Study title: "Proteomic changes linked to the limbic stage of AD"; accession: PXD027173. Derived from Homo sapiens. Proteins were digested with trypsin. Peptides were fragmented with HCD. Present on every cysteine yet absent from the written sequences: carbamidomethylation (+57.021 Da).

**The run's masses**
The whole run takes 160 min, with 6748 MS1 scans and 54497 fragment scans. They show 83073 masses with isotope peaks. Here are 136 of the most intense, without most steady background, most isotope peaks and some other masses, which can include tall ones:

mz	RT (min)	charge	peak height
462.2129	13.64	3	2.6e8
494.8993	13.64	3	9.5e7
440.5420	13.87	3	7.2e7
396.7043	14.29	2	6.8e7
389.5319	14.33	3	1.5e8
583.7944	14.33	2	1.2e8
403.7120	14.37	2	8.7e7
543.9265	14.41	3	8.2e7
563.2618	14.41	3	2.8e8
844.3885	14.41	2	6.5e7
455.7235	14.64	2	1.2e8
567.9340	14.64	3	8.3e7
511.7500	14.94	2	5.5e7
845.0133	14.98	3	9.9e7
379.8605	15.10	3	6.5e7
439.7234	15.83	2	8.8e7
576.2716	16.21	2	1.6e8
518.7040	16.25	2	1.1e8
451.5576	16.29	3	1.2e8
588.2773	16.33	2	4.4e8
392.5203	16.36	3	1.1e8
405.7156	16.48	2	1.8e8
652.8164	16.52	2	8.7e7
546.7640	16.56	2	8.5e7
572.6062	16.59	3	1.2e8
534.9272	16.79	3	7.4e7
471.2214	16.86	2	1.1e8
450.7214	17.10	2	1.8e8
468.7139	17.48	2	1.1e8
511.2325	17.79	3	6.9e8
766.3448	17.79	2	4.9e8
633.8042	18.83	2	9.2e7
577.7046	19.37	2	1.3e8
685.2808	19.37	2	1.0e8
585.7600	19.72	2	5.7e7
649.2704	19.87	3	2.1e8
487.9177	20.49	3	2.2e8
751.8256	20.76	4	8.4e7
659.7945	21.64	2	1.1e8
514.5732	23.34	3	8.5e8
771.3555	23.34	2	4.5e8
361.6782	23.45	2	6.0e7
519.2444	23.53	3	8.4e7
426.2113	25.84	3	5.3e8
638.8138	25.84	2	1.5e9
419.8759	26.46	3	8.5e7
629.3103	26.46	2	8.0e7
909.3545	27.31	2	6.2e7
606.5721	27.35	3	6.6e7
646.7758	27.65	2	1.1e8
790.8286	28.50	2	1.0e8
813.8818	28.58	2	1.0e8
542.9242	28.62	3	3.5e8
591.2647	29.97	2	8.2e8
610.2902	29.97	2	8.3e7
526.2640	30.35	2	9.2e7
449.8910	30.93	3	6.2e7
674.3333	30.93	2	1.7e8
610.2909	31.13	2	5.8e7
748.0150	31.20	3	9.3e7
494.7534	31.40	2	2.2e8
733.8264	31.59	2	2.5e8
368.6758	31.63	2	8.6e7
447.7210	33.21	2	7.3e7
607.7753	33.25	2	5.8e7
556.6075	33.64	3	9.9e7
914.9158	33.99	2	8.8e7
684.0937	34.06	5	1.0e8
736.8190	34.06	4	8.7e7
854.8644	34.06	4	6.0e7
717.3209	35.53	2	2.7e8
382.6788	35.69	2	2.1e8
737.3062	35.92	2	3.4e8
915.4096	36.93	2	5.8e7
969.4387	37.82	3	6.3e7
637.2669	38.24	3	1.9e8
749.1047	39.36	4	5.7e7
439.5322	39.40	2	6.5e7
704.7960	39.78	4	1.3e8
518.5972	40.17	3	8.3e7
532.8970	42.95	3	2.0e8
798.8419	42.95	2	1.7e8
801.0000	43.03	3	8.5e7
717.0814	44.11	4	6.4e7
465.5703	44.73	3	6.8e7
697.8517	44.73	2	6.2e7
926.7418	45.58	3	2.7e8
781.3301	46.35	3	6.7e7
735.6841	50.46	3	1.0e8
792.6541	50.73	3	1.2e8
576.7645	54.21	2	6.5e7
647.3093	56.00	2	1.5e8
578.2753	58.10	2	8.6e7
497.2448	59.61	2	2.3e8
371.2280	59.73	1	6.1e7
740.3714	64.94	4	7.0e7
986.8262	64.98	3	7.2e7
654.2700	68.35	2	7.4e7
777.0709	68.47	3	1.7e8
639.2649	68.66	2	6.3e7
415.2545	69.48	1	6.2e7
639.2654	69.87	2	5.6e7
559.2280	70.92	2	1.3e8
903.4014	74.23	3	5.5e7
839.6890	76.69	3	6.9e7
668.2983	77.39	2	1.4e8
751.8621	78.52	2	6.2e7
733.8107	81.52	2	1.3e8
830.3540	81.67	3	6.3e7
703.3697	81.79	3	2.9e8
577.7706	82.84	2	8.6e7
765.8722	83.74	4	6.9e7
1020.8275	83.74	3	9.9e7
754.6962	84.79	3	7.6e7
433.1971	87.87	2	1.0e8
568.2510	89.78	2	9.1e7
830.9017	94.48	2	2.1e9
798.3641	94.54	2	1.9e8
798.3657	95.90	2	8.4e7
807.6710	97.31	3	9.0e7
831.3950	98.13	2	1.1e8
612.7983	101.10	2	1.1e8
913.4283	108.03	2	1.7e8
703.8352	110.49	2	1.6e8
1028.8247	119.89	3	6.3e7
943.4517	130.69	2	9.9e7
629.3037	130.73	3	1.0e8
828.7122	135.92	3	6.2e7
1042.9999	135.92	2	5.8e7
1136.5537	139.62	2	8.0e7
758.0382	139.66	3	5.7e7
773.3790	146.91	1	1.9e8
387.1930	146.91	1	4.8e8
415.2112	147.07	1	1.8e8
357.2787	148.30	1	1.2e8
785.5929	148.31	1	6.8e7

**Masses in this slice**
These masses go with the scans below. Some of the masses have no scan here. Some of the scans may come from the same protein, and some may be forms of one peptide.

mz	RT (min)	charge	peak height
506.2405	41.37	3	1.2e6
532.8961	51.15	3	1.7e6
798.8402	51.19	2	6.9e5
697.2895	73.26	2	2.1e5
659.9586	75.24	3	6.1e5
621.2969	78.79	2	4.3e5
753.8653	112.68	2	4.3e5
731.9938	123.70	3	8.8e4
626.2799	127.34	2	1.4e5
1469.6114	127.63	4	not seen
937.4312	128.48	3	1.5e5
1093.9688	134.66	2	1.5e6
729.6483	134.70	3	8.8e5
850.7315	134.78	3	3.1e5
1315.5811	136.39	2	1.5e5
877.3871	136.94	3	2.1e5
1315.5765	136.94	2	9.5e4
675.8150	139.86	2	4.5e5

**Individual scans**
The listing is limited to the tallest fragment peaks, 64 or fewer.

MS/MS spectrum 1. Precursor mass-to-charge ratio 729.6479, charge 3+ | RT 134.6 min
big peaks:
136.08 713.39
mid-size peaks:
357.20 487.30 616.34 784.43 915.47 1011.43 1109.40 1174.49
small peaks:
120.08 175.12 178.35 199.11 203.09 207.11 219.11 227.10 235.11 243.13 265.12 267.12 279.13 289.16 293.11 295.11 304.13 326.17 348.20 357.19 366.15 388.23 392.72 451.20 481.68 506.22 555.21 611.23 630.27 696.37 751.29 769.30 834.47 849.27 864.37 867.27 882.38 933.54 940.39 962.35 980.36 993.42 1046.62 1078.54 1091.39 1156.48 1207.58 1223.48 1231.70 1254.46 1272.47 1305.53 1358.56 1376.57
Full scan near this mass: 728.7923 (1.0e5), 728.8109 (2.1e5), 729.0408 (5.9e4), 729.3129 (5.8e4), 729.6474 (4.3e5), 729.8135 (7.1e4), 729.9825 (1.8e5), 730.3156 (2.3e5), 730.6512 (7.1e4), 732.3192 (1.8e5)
Assignments: 175.12 is y_1 +R | 289.16 is y_2 +N | 388.23 is y_3 +V | 487.30 is y_4 +V | 616.34 is y_5 +E | 713.39 is y_6 +P | 357.20 is y_6++ | 784.43 is y_7 +A | 392.72 is y_7++ | 915.47 is y_8 +M | 1078.54 is y_9 +Y | 1207.58 is y_10 +E | 235.11 is b_2 +AY | 867.27 is b_7 | 980.36 is b_8 +I | 1109.40 is b_9 +E | 1272.47 is b_10 +Y | 696.37 is y_6-NH3 | 348.20 is y_6-H2O++ | 304.13 is b_3-H3PO4 | 451.20 is b_4-H3PO4 | 611.23 is b_5-H3PO4 | 769.30 is b_7-H3PO4 | 849.27 is b_7-H2O | 882.38 is b_8-H3PO4 | 962.35 is b_8-H2O | 1011.43 is b_9-H3PO4 | 1091.39 is b_9-H2O | 1174.49 is b_10-H3PO4 | 1254.46 is b_10-H2O | 1305.53 is b_11-H3PO4 | 1376.57 is b_12-H3PO4 | 207.11 is a_2 | 199.11 is int. PE-CO | 203.09 is int. MA | 227.10 is int. PE | 243.13 is int. IE | 265.12 is int. EY-CO | 267.12 is int. YM-CO | 293.11 is int. EY | 295.11 is int. YM | 326.17 is int. PEV | 366.15 is int. YMA | 120.08 is F immonium | 136.08 is Y immonium
ID: AYS[Phospho]FCGTIEYMAPEVVNR (98%)
Source protein: Ribosomal protein S6 kinase alpha-2 (RPS6KA2, Q15349)

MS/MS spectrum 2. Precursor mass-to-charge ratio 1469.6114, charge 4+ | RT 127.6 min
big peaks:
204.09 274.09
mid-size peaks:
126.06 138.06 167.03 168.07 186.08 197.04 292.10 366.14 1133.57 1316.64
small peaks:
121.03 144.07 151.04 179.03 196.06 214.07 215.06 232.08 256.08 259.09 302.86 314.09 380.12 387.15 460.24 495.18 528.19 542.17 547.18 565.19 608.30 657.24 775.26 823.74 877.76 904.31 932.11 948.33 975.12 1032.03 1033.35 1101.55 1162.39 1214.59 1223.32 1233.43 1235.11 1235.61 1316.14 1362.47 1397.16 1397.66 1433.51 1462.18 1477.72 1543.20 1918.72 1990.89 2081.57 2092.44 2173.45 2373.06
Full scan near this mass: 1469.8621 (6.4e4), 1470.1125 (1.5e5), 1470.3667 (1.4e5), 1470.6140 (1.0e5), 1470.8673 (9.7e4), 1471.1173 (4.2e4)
Assignments: none
ID: no reliable match

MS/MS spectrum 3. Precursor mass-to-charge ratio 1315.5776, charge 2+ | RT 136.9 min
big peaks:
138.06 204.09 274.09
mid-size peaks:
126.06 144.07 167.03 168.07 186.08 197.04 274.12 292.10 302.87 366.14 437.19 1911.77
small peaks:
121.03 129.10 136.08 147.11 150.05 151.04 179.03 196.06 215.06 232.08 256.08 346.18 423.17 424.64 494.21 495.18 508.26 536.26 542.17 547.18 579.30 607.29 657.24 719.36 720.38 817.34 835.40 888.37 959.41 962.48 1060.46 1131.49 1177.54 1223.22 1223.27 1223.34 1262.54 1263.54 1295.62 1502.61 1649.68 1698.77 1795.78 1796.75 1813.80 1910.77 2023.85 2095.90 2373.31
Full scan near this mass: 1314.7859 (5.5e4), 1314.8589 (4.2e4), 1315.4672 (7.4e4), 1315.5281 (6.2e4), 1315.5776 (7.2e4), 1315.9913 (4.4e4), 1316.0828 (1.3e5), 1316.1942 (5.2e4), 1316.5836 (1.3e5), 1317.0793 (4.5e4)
Assignments: 147.11 is y_1 +K | 817.34 is y_7 | 888.37 is y_8 +A | 959.41 is y_9 +A | 1060.46 is y_10 +T | 1131.49 is y_11 +A | 1262.54 is y_12 +M | 1910.77 is y_17 | 2023.85 is y_18 +L | 274.12 is b_2 +LC | 437.19 is b_3 +Y | 536.26 is b_4 +V | 607.29 is b_5 +A | 720.38 is b_6 +L | 835.40 is b_7 +D | 129.10 is y_1-H2O | 719.36 is y_7-H3PO4 | 962.48 is y_10-H3PO4 | 1502.61 is y_14-NH3 | 508.26 is a_4 | 579.30 is a_5 | 136.08 is Y immonium | 1263.54 is y_12 M+1
ID: LCYVALDFEQEMATAASSSS[Phospho]LEK (45%); alternatively LCYVALDFEQEMATAASSS[Phospho]SLEK (30%); alternatively LCYVALDFEQEMATAASS[Phospho]SSLEK (15%); alternatively LCYVALDFEQEMATAAS[Phospho]SSSLEK (5%)
The peaks do not settle the modification site.
Source protein: Actin, cytoplasmic 2 (ACTG1, P63261) (or a close relative)

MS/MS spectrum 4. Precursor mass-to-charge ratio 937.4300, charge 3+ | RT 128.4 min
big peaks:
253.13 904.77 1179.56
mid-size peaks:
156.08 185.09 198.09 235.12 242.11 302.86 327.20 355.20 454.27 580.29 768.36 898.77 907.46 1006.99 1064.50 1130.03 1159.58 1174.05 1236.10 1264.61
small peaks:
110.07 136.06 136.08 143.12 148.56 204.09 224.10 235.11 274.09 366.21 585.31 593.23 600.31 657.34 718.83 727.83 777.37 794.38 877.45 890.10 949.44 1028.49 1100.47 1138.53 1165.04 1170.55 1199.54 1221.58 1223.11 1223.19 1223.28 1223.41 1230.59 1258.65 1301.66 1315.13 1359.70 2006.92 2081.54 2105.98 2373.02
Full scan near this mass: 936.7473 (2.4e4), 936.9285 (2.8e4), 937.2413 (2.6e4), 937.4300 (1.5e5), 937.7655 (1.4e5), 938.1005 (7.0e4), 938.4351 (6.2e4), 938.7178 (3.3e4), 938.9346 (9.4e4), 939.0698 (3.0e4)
Assignments: 156.08 is y_1 +H | 253.13 is y_2 +P | 366.21 is y_3 +L | 600.31 is y_5 +YA | 657.34 is y_6 +G | 949.44 is y_8 +YE | 1159.58 is y_10 +PI | 580.29 is y_10++ | 1258.65 is y_11 +V | 1359.70 is y_12 +T | 877.45 is y_16++ | 1006.99 is y_19++ +SGD | 1064.50 is y_20++ +D | 1130.03 is y_21++ +M | 1179.56 is y_22++ +V | 1236.10 is y_23++ +I | 1264.61 is y_24++ +G | 1315.13 is y_25++ +T | 235.12 is y_2-H2O | 1170.55 is y_22-H2O++ | 185.09 is b_2-H3PO4 | 242.11 is b_3-H3PO4 | 355.20 is b_4-H3PO4 | 454.27 is b_5-H3PO4 | 585.31 is b_6-H3PO4 | 727.83 is b_15-H3PO4++ | 777.37 is b_16-H3PO4++ | 1028.49 is b_20-H3PO4++ | 1138.53 is b_22-H3PO4++ | 1174.05 is b_23-H3PO4++ | 1230.59 is b_24-H3PO4++ | 904.77 is prec-H3PO4+++ | 235.11 is int. YA | 110.07 is H immonium | 136.08 is Y immonium
ID: T[Phospho]TGIVMDSGDGVTHTVPIYEGYALPH (65%); alternatively TT[Phospho]GIVMDSGDGVTHTVPIYEGYALPH (35%)
The peaks do not settle the modification site.
Source protein: Actin, cytoplasmic 2 (ACTG1, P63261) (or a close relative)

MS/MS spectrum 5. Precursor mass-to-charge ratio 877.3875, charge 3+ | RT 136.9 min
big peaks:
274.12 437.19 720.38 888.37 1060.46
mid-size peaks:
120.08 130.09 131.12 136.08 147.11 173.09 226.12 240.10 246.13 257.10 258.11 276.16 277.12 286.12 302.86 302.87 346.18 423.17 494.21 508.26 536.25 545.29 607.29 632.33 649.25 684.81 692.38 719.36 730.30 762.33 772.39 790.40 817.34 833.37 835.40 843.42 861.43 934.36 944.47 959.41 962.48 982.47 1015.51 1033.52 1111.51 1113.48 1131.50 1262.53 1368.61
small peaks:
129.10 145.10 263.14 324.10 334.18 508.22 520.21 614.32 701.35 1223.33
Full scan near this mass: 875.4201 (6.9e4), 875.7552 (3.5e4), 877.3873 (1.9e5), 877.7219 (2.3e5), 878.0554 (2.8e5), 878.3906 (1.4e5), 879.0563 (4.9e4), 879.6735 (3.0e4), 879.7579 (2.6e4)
Assignments: 147.11 is y_1 +K | 276.16 is y_2 +E | 730.30 is y_6 | 817.34 is y_7 +S | 888.37 is y_8 +A | 959.41 is y_9 +A | 1060.46 is y_10 +T | 1131.50 is y_11 +A | 1262.53 is y_12 +M | 274.12 is b_2 +LC | 437.19 is b_3 +Y | 536.25 is b_4 +V | 607.29 is b_5 +A | 720.38 is b_6 +L | 835.40 is b_7 +D | 982.47 is b_8 +F | 1111.51 is b_9 +E | 1368.61 is b_11 +QE | 129.10 is y_1-H2O | 130.09 is y_1-NH3 | 545.29 is y_5-H3PO4 | 632.33 is y_6-H3PO4 | 719.36 is y_7-H3PO4 | 790.40 is y_8-H3PO4 | 861.43 is y_9-H3PO4 | 962.48 is y_10-H3PO4 | 1033.52 is y_11-H3PO4 | 1113.48 is y_11-H2O | 246.13 is a_2 | 508.26 is a_4 | 692.38 is a_6 | 145.10 is int. AT-CO | 173.09 is int. AT | 240.10 is int. EQ-H2O | 258.11 is int. EQ | 263.14 is int. YV | 277.12 is int. FE | 324.10 is int. CY | 334.18 is int. YVA | 423.17 is int. CYV | 494.21 is int. CYVA | 520.21 is int. DFEQ | 120.08 is F immonium | 136.08 is Y immonium
ID: LCYVALDFEQEMATAASSSS[Phospho]LEK (65%); alternatively LCYVALDFEQEMATAASSS[Phospho]SLEK (30%)
The peaks do not settle the modification site.
Source protein: Actin, cytoplasmic 2 (ACTG1, P63261) (or a close relative)

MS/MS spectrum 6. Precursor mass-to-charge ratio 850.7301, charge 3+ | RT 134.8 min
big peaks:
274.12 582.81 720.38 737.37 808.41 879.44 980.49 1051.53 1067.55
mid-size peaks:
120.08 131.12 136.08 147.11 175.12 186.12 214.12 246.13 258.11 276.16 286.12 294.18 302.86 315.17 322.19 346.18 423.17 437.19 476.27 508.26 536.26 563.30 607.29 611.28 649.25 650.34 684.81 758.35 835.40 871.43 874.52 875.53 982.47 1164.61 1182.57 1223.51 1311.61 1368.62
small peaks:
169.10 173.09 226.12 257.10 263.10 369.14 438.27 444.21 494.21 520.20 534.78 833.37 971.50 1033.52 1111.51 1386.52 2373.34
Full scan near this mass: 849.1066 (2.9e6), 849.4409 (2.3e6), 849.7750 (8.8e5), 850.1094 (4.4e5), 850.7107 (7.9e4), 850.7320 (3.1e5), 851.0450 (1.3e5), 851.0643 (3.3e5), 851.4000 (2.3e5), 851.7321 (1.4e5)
Assignments: 147.11 is y_1 +K | 276.16 is y_2 +E | 476.27 is y_4 +SL | 563.30 is y_5 +S | 650.34 is y_6 +S | 737.37 is y_7 +S | 808.41 is y_8 +A | 879.44 is y_9 +A | 980.49 is y_10 +T | 1051.53 is y_11 +A | 1182.57 is y_12 +M | 1311.61 is y_13 +E | 274.12 is b_2 +LC | 437.19 is b_3 +Y | 536.26 is b_4 +V | 607.29 is b_5 +A | 720.38 is b_6 +L | 835.40 is b_7 +D | 982.47 is b_8 +F | 1111.51 is b_9 +E | 1368.62 is b_11 +QE | 1033.52 is y_11-H2O | 246.13 is a_2 | 508.26 is a_4 | 173.09 is int. AT | 258.11 is int. EQ | 263.10 is int. DF | 315.17 is int. ATAA | 423.17 is int. CYV | 494.21 is int. CYVA | 520.20 is int. DFEQ | 120.08 is F immonium | 136.08 is Y immonium
ID: LCYVALDFEQEMATAASSSSLEK (99%)
Source protein: Actin, cytoplasmic 2 (ACTG1, P63261) (or a close relative)

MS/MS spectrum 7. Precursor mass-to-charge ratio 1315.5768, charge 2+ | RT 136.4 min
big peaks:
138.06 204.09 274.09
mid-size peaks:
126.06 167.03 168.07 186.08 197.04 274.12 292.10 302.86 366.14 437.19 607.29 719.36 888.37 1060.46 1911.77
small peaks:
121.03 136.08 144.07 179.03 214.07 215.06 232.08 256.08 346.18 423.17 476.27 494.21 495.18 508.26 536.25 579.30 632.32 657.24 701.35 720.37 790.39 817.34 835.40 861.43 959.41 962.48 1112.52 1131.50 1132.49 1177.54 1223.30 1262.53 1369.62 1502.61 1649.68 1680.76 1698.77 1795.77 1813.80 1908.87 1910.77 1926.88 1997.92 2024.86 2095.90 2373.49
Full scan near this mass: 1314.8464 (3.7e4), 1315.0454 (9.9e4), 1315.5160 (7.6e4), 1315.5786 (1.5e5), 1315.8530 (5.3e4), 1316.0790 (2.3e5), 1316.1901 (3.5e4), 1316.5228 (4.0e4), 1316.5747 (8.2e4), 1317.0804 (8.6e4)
Relative to scan 6, this peptide measures about 79.97 Da heavier. Recurring here: that scan's b_2, b_3, b_4, b_5, b_6, b_7 and y_4. Moved by the same mass: that scan's y_7 to 817.34, y_8 to 888.37, y_9 to 959.41, y_10 to 1060.46, y_11 to 1131.50.
Assignments: 476.27 is y_4 | 817.34 is y_7 +SSS[Phospho] | 888.37 is y_8 +A | 959.41 is y_9 +A | 1060.46 is y_10 +T | 1131.50 is y_11 +A | 1262.53 is y_12 +M | 1910.77 is y_17 | 274.12 is b_2 +LC | 437.19 is b_3 +Y | 536.25 is b_4 +V | 607.29 is b_5 +A | 720.37 is b_6 +L | 835.40 is b_7 +D | 632.32 is y_6-H3PO4 | 719.36 is y_7-H3PO4 | 790.39 is y_8-H3PO4 | 861.43 is y_9-H3PO4 | 962.48 is y_10-H3PO4 | 1502.61 is y_14-NH3 | 508.26 is a_4 | 579.30 is a_5 | 423.17 is int. CYV | 494.21 is int. CYVA | 136.08 is Y immonium | 1132.49 is y_11 M+1 | 1911.77 is y_17 M+1
ID: LCYVALDFEQEMATAASSS[Phospho]SLEK (50%); alternatively LCYVALDFEQEMATAASS[Phospho]SSLEK (35%); alternatively LCYVALDFEQEMATAAS[Phospho]SSSLEK (5%)
The peaks do not settle the modification site.
Source protein: Actin, cytoplasmic 2 (ACTG1, P63261) (or a close relative)

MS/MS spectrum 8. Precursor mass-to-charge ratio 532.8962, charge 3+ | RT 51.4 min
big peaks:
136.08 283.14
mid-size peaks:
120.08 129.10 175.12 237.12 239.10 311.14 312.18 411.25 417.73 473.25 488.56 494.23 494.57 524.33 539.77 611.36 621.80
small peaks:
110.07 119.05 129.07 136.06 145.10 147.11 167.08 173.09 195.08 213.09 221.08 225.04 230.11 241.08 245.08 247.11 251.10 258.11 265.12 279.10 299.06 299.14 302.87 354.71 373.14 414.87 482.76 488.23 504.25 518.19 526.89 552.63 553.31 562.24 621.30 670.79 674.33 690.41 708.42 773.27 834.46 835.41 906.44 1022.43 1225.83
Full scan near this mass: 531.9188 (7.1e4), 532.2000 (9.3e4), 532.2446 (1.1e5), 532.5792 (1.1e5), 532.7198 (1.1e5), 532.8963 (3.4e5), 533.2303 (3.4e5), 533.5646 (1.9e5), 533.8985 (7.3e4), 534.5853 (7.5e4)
Assignments: 175.12 is y_1 +R | 312.18 is y_2 +H | 411.25 is y_3 +V | 524.33 is y_4 +I | 611.36 is y_5 +S | 708.42 is y_6 +P | 354.71 is y_6++ | 258.11 is b_2 +QE | 690.41 is y_6-H2O | 834.46 is y_8-H3PO4 | 417.73 is y_8-H3PO4++ | 539.77 is y_10-H3PO4++ | 621.30 is y_11-H3PO4++ | 241.08 is b_2-NH3 | 518.19 is b_4-H2O | 230.11 is a_2 | 526.89 is prec-H2O+++ | 245.08 is int. DE | 251.10 is int. YD-CO | 279.10 is int. YD | 110.07 is H immonium | 136.08 is Y immonium | 621.80 is y_11-H3PO4++ M+1
ID: QEYDES[Phospho]GPSIVHR (99%)
Source protein: Actin, cytoplasmic 2 (ACTG1, P63261) (or a close relative)

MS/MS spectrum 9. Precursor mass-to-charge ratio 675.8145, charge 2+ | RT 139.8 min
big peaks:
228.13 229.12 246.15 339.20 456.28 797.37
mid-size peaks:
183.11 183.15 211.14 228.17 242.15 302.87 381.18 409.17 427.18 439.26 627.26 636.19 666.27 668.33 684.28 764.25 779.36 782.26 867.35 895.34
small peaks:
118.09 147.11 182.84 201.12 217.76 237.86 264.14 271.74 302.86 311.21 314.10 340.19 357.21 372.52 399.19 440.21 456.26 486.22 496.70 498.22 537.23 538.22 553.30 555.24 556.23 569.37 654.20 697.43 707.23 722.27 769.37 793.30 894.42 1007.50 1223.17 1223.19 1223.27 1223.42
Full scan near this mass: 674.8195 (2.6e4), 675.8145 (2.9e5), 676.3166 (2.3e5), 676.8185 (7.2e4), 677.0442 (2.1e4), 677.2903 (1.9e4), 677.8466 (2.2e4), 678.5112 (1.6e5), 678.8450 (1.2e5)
Assignments: 118.09 is y_1 +V | 246.15 is y_2 +Q | 456.28 is y_4 +PL | 569.37 is y_5 +L | 697.43 is y_7 +AG | 654.20 is b_5 | 782.26 is b_7 +AG | 895.34 is b_8 +L | 228.13 is y_2-H2O | 229.12 is y_2-NH3 | 439.26 is y_4-NH3 | 314.10 is b_3-H3PO4 | 427.18 is b_4-H3PO4 | 556.23 is b_5-H3PO4 | 636.19 is b_5-H2O | 627.26 is b_6-H3PO4 | 707.23 is b_6-H2O | 684.28 is b_7-H3PO4 | 764.25 is b_7-H2O | 797.37 is b_8-H3PO4 | 894.42 is b_9-H3PO4 | 1007.50 is b_10-H3PO4 | 867.35 is a_8 | 183.15 is int. LP-CO | 211.14 is int. LP | 242.15 is int. LQ | 339.20 is int. PLQ
ID: EDS[Phospho]LEAGLPLQV (99%)
Source protein: Chromogranin-A (CHGA, P10645)

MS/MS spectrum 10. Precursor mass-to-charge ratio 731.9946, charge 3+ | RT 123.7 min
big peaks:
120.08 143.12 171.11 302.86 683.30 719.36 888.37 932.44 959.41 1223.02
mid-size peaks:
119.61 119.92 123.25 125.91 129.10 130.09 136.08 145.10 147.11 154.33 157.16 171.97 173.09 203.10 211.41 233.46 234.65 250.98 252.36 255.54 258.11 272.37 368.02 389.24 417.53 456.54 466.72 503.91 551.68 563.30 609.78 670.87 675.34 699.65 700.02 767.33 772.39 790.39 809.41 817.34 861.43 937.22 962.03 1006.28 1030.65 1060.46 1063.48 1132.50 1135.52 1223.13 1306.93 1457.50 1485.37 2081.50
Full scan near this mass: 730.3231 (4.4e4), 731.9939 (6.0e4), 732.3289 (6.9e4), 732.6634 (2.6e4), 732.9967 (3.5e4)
Assignments: 147.11 is y_1 +K | 389.24 is y_3 +LE | 563.30 is y_5 +SS | 817.34 is y_7 +SS[Phospho] | 888.37 is y_8 +A | 959.41 is y_9 +A | 1060.46 is y_10 +T | 171.11 is b_2 +VA | 675.34 is b_6 | 932.44 is b_8 +QE | 1063.48 is b_9 +M | 129.10 is y_1-H2O | 130.09 is y_1-NH3 | 719.36 is y_7-H3PO4 | 790.39 is y_8-H3PO4 | 861.43 is y_9-H3PO4 | 143.12 is a_2 | 145.10 is int. AT-CO | 173.09 is int. AT | 258.11 is int. EQ | 120.08 is F immonium
ID: VALDFEQEMATAASS[Phospho]SSLEK (70%); alternatively VALDFEQEMATAAS[Phospho]SSSLEK (20%)
The peaks do not settle the modification site.
Source protein: Actin, cytoplasmic 2 (ACTG1, P63261) (or a close relative)

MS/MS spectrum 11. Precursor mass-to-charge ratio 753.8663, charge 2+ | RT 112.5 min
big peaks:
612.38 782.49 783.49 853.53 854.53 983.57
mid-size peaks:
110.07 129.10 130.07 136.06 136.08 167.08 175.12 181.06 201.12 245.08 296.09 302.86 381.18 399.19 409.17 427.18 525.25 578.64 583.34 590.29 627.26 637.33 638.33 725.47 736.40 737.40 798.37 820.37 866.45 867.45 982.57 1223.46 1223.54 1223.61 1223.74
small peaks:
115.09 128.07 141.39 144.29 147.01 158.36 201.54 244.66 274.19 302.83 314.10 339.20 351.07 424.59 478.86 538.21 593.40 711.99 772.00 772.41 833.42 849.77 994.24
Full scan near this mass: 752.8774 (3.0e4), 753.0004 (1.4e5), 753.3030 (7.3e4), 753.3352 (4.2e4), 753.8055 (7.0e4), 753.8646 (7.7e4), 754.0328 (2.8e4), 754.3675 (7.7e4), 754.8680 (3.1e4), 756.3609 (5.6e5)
Relative to scan 9, this peptide measures about 156.10 Da heavier. Moved by the same mass: scan 9's y_1 to 274.19 (y_2 here), y_4 to 612.38 (y_5 here), y_5 to 725.47 (y_6 here), y_7 to 853.53 (y_8 here).
Assignments: 175.12 is y_1 +R | 274.19 is y_2 +V | 612.38 is y_5 +PLQ | 725.47 is y_6 +L | 782.49 is y_7 +G | 853.53 is y_8 +A | 982.57 is y_9 +E | 245.08 is b_2 +ED | 314.10 is b_3-H3PO4 | 427.18 is b_4-H3PO4 | 627.26 is b_6-H3PO4 | 339.20 is int. PLQ
ID: EDS[Phospho]LEAGLPLQVR (99%)
Source protein: Chromogranin-A (CHGA, P10645)

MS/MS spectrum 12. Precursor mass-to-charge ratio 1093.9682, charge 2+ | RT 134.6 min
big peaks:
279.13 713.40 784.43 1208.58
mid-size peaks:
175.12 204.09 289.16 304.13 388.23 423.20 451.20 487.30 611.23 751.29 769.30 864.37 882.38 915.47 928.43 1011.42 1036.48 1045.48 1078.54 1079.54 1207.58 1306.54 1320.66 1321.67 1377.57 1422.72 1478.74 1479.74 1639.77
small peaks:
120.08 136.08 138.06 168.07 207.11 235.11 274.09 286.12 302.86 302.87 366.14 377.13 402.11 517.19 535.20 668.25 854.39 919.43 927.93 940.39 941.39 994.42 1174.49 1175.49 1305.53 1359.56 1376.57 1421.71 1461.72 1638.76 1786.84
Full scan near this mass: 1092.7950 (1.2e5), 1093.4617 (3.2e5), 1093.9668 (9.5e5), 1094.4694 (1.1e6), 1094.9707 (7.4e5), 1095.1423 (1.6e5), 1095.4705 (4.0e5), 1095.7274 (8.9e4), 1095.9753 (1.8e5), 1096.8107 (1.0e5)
The same neutral mass as scan 1, in a different charge state and at about the same time. Recurring here: scan 1's y_2, y_3, y_4, y_6, y_7, y_8, y_9 and y_10.
Assignments: 175.12 is y_1 +R | 289.16 is y_2 +N | 388.23 is y_3 +V | 487.30 is y_4 +V | 713.40 is y_6 +PE | 784.43 is y_7 +A | 915.47 is y_8 +M | 1078.54 is y_9 +Y | 1207.58 is y_10 +E | 1320.66 is y_11 +I | 1421.71 is y_12 +T | 1478.74 is y_13 +G | 1638.76 is y_14 +C | 235.11 is b_2 +AY | 402.11 is b_3 +S[Phospho] | 927.93 is y_16-H3PO4++ | 304.13 is b_3-H3PO4 | 451.20 is b_4-H3PO4 | 611.23 is b_5-H3PO4 | 668.25 is b_6-H3PO4 | 769.30 is b_7-H3PO4 | 882.38 is b_8-H3PO4 | 1011.42 is b_9-H3PO4 | 1174.49 is b_10-H3PO4 | 1305.53 is b_11-H3PO4 | 1376.57 is b_12-H3PO4 | 207.11 is a_2 | 120.08 is F immonium | 136.08 is Y immonium | 1079.54 is y_9 M+1 | 1175.49 is b_10-H3PO4 M+1 | 1321.67 is y_11 M+1
ID: AYS[Phospho]FCGTIEYMAPEVVNR (99%)
Source protein: Ribosomal protein S6 kinase alpha-2 (RPS6KA2, Q15349)

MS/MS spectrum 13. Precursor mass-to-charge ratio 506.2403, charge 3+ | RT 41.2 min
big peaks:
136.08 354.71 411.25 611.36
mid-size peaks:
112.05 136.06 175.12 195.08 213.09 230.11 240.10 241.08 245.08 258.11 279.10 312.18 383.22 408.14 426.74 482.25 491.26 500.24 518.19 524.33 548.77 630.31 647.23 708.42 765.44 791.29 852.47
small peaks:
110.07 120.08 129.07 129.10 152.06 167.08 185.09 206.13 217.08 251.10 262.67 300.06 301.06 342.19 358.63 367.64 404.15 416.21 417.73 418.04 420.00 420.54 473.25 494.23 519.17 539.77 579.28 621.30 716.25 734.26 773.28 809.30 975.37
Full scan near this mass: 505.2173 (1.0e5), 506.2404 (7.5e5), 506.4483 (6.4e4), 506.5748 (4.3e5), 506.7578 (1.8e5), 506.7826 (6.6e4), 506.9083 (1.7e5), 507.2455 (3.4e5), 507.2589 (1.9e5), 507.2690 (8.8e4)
Relative to scan 8, the neutral mass is about 79.97 Da lighter. Recurring here: that scan's b_2, y_1, y_2, y_3, y_4, y_5, y_6 and y_6++.
Assignments: 175.12 is y_1 +R | 312.18 is y_2 +H | 411.25 is y_3 +V | 206.13 is y_3++ | 524.33 is y_4 +I | 262.67 is y_4++ | 611.36 is y_5 +S | 708.42 is y_6 +P | 354.71 is y_6++ | 765.44 is y_7 +G | 383.22 is y_7++ | 852.47 is y_8 +S | 426.74 is y_8++ | 491.26 is y_9++ +E | 548.77 is y_10++ +D | 630.31 is y_11++ +Y | 420.54 is y_11+++ | 258.11 is b_2 +QE | 809.30 is b_7 | 417.73 is y_8-H2O++ | 482.25 is y_9-H2O++ | 539.77 is y_10-H2O++ | 621.30 is y_11-H2O++ | 240.10 is b_2-H2O | 241.08 is b_2-NH3 | 404.15 is b_3-NH3 | 518.19 is b_4-H2O | 519.17 is b_4-NH3 | 647.23 is b_5-H2O | 734.26 is b_6-H2O | 791.29 is b_7-H2O | 975.37 is b_9-H2O | 230.11 is a_2 | 500.24 is prec-H2O+++ | 167.08 is int. PS-H2O | 185.09 is int. PS | 217.08 is int. ES | 245.08 is int. DE | 251.10 is int. YD-CO | 279.10 is int. YD | 408.14 is int. EYD | 110.07 is H immonium | 136.08 is Y immonium
ID: QEYDESGPSIVHR (99%)
Source protein: Actin, cytoplasmic 2 (ACTG1, P63261) (or a close relative)

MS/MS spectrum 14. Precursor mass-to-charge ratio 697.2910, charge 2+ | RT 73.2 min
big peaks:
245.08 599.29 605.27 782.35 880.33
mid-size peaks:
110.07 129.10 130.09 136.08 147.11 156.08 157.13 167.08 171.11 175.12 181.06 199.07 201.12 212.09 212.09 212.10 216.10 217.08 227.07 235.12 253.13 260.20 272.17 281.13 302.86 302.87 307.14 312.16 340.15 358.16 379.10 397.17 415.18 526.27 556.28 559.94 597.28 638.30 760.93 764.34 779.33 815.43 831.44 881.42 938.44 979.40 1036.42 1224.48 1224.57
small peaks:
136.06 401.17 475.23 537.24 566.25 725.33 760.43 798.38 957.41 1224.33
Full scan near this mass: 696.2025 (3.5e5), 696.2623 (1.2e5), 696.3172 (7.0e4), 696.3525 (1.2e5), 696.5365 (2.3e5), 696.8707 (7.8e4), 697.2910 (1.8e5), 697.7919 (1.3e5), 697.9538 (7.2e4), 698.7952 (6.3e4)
Assignments: 147.11 is y_1 +K | 307.14 is y_2 +C | 880.33 is y_7 | 979.40 is y_8 +V | 1036.42 is y_9 +G | 245.08 is b_2 +ED | 358.16 is b_3 +I | 415.18 is b_4 +G | 129.10 is y_1-H2O | 130.09 is y_1-NH3 | 475.23 is y_4-H3PO4 | 638.30 is y_5-H3PO4 | 725.33 is y_6-H3PO4 | 782.35 is y_7-H3PO4 | 881.42 is y_8-H3PO4 | 938.44 is y_9-H3PO4 | 526.27 is y_10-H3PO4++ | 566.25 is y_10-H2O++ | 227.07 is b_2-H2O | 340.15 is b_3-H2O | 397.17 is b_4-H2O | 217.08 is a_2 | 171.11 is int. IG | 136.08 is Y immonium
ID: EDIGVGSYS[Phospho]VCK (98%)
Source protein: Ribosomal protein S6 kinase alpha-2 (RPS6KA2, Q15349) (or a close relative)

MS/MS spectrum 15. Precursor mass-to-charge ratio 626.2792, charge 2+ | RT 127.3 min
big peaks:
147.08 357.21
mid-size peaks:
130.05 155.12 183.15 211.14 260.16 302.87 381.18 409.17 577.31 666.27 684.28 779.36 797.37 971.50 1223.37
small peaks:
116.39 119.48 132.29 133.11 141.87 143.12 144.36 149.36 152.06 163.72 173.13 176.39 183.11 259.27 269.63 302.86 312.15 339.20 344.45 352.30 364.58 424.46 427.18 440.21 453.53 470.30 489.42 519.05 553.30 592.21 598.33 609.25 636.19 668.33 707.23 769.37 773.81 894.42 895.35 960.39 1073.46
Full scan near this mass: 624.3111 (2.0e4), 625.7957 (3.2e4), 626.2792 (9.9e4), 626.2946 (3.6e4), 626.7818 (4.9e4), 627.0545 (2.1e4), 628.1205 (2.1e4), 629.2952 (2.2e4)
Relative to scan 9, this peptide measures about 99.07 Da lighter. Recurring here: scan 9's b_8. Shifted by that mass: scan 9's y_2 to 147.08 (y_1 here), y_4 to 357.21 (y_3 here), y_5 to 470.30 (y_4 here).
Assignments: 147.08 is y_1 +Q | 260.16 is y_2 +L | 357.21 is y_3 +P | 470.30 is y_4 +L | 895.35 is b_8 | 130.05 is y_1-NH3 | 339.20 is y_3-H2O | 427.18 is b_4-H3PO4 | 636.19 is b_5-H2O | 707.23 is b_6-H2O | 684.28 is b_7-H3PO4 | 797.37 is b_8-H3PO4 | 894.42 is b_9-H3PO4 | 183.15 is int. LP-CO | 211.14 is int. LP
ID: EDS[Phospho]LEAGLPLQ (99%)
Source protein: Chromogranin-A (CHGA, P10645)

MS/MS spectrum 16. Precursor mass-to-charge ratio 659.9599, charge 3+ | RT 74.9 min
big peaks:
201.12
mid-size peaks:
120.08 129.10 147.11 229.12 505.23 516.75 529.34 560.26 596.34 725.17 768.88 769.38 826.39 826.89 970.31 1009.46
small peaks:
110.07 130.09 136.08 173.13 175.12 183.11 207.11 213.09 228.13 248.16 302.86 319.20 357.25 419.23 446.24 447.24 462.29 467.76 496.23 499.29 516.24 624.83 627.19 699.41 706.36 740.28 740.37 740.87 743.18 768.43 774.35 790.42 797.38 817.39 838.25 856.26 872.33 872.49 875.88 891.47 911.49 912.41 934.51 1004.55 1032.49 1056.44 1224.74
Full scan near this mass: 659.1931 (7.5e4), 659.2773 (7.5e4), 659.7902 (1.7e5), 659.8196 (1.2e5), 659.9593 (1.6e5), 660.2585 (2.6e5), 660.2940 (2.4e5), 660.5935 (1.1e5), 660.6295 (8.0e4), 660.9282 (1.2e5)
Assignments: 147.11 is y_1 +K | 248.16 is y_2 +T | 499.29 is y_5 +PGP | 596.34 is y_6 +P | 790.42 is y_8 +GH | 891.47 is y_9 +T | 446.24 is y_9++ | 1004.55 is y_10 +L | 229.12 is b_2 +DL | 129.10 is y_1-H2O | 130.09 is y_1-NH3 | 740.37 is y_14-H3PO4++ | 768.88 is y_15-H3PO4++ | 826.39 is y_16-H3PO4++ | 201.12 is a_2 | 110.07 is H immonium | 136.08 is Y immonium | 740.87 is y_14-H3PO4++ M+1 | 826.89 is y_16-H3PO4++ M+1
ID: DLDGS[Phospho]YDQLTGHPPGPTK (99%)
Source protein: A-type potassium channel modulatory protein KCNIP2 (KCNIP2, Q9NS61)

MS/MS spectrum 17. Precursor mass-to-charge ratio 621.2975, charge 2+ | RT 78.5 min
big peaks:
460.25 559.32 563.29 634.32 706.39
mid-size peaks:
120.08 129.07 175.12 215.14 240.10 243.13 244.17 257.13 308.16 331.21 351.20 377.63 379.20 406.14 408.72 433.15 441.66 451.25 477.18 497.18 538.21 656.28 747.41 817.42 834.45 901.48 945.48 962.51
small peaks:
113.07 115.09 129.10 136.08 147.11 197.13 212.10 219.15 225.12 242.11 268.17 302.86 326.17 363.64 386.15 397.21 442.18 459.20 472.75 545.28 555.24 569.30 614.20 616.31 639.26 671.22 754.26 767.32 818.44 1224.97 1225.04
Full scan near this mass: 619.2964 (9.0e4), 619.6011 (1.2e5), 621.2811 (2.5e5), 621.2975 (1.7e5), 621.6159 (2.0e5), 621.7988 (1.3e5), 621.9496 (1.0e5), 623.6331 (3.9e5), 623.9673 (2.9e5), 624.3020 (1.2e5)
Assignments: 147.11 is y_1 +K | 379.20 is y_3 +TM | 563.29 is y_5 +PS | 634.32 is y_6 +A | 747.41 is y_7 +L | 818.44 is y_8 +A | 243.13 is b_2 +EI | 129.10 is y_1-H2O | 545.28 is y_5-H2O | 616.31 is y_6-H2O | 901.48 is y_9-H3PO4 | 451.25 is y_9-H3PO4++ | 225.12 is b_2-H2O | 326.17 is b_3-H3PO4 | 406.14 is b_3-H2O | 397.21 is b_4-H3PO4 | 477.18 is b_4-H2O | 215.14 is a_2
ID: EIT[Phospho]ALAPSTMK (99%)
Source protein: Actin, cytoplasmic 2 (ACTG1, P63261) (or a close relative)

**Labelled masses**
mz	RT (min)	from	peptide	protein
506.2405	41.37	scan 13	QEYDESGPSIVHR	ACTG1 (or a close relative)
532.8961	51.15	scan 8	QEYDES[Phospho]GPSIVHR	ACTG1 (or a close relative)
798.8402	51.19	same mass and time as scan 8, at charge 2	QEYDES[Phospho]GPSIVHR	ACTG1 (or a close relative)
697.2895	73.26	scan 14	EDIGVGSYS[Phospho]VCK	RPS6KA2 (or a close relative)
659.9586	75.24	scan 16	DLDGS[Phospho]YDQLTGHPPGPTK	KCNIP2
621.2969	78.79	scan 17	EIT[Phospho]ALAPSTMK	ACTG1 (or a close relative)
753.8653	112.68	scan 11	EDS[Phospho]LEAGLPLQVR	CHGA
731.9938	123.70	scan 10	VALDFEQEMATAASS[Phospho]SSLEK (site uncertain)	ACTG1 (or a close relative)
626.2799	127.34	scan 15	EDS[Phospho]LEAGLPLQ	CHGA
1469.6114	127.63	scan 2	unknown	-
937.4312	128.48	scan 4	T[Phospho]TGIVMDSGDGVTHTVPIYEGYALPH (site uncertain)	ACTG1 (or a close relative)
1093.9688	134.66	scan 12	AYS[Phospho]FCGTIEYMAPEVVNR	RPS6KA2
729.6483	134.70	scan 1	AYS[Phospho]FCGTIEYMAPEVVNR	RPS6KA2
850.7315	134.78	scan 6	LCYVALDFEQEMATAASSSSLEK	ACTG1 (or a close relative)
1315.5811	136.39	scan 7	LCYVALDFEQEMATAASSS[Phospho]SLEK (site uncertain)	ACTG1 (or a close relative)
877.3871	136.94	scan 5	LCYVALDFEQEMATAASSSS[Phospho]LEK (site uncertain)	ACTG1 (or a close relative)
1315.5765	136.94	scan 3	LCYVALDFEQEMATAASSSS[Phospho]LEK (site uncertain)	ACTG1 (or a close relative)
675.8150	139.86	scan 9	EDS[Phospho]LEAGLPLQV	CHGA

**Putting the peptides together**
- Scans 1, 12 and 14: 2 peptides of Ribosomal protein S6 kinase alpha-2 (RPS6KA2, Q15349). These scans cover residues 216-233 and 419-430 of its 733 residues. 1 of the peptides could also come from a close relative.
- Scans 3, 4, 5, 6, 7, 8, 10, 13 and 17: 5 peptides of Actin, cytoplasmic 2 (ACTG1, P63261). These scans cover residues 148-173, 216-238, 316-326 and 360-372 of its 375 residues. Each could also come from a close relative.
- Scans 9, 11 and 15: 3 peptides of Chromogranin-A (CHGA, P10645). These scans cover residues 400-412 of its 457 residues.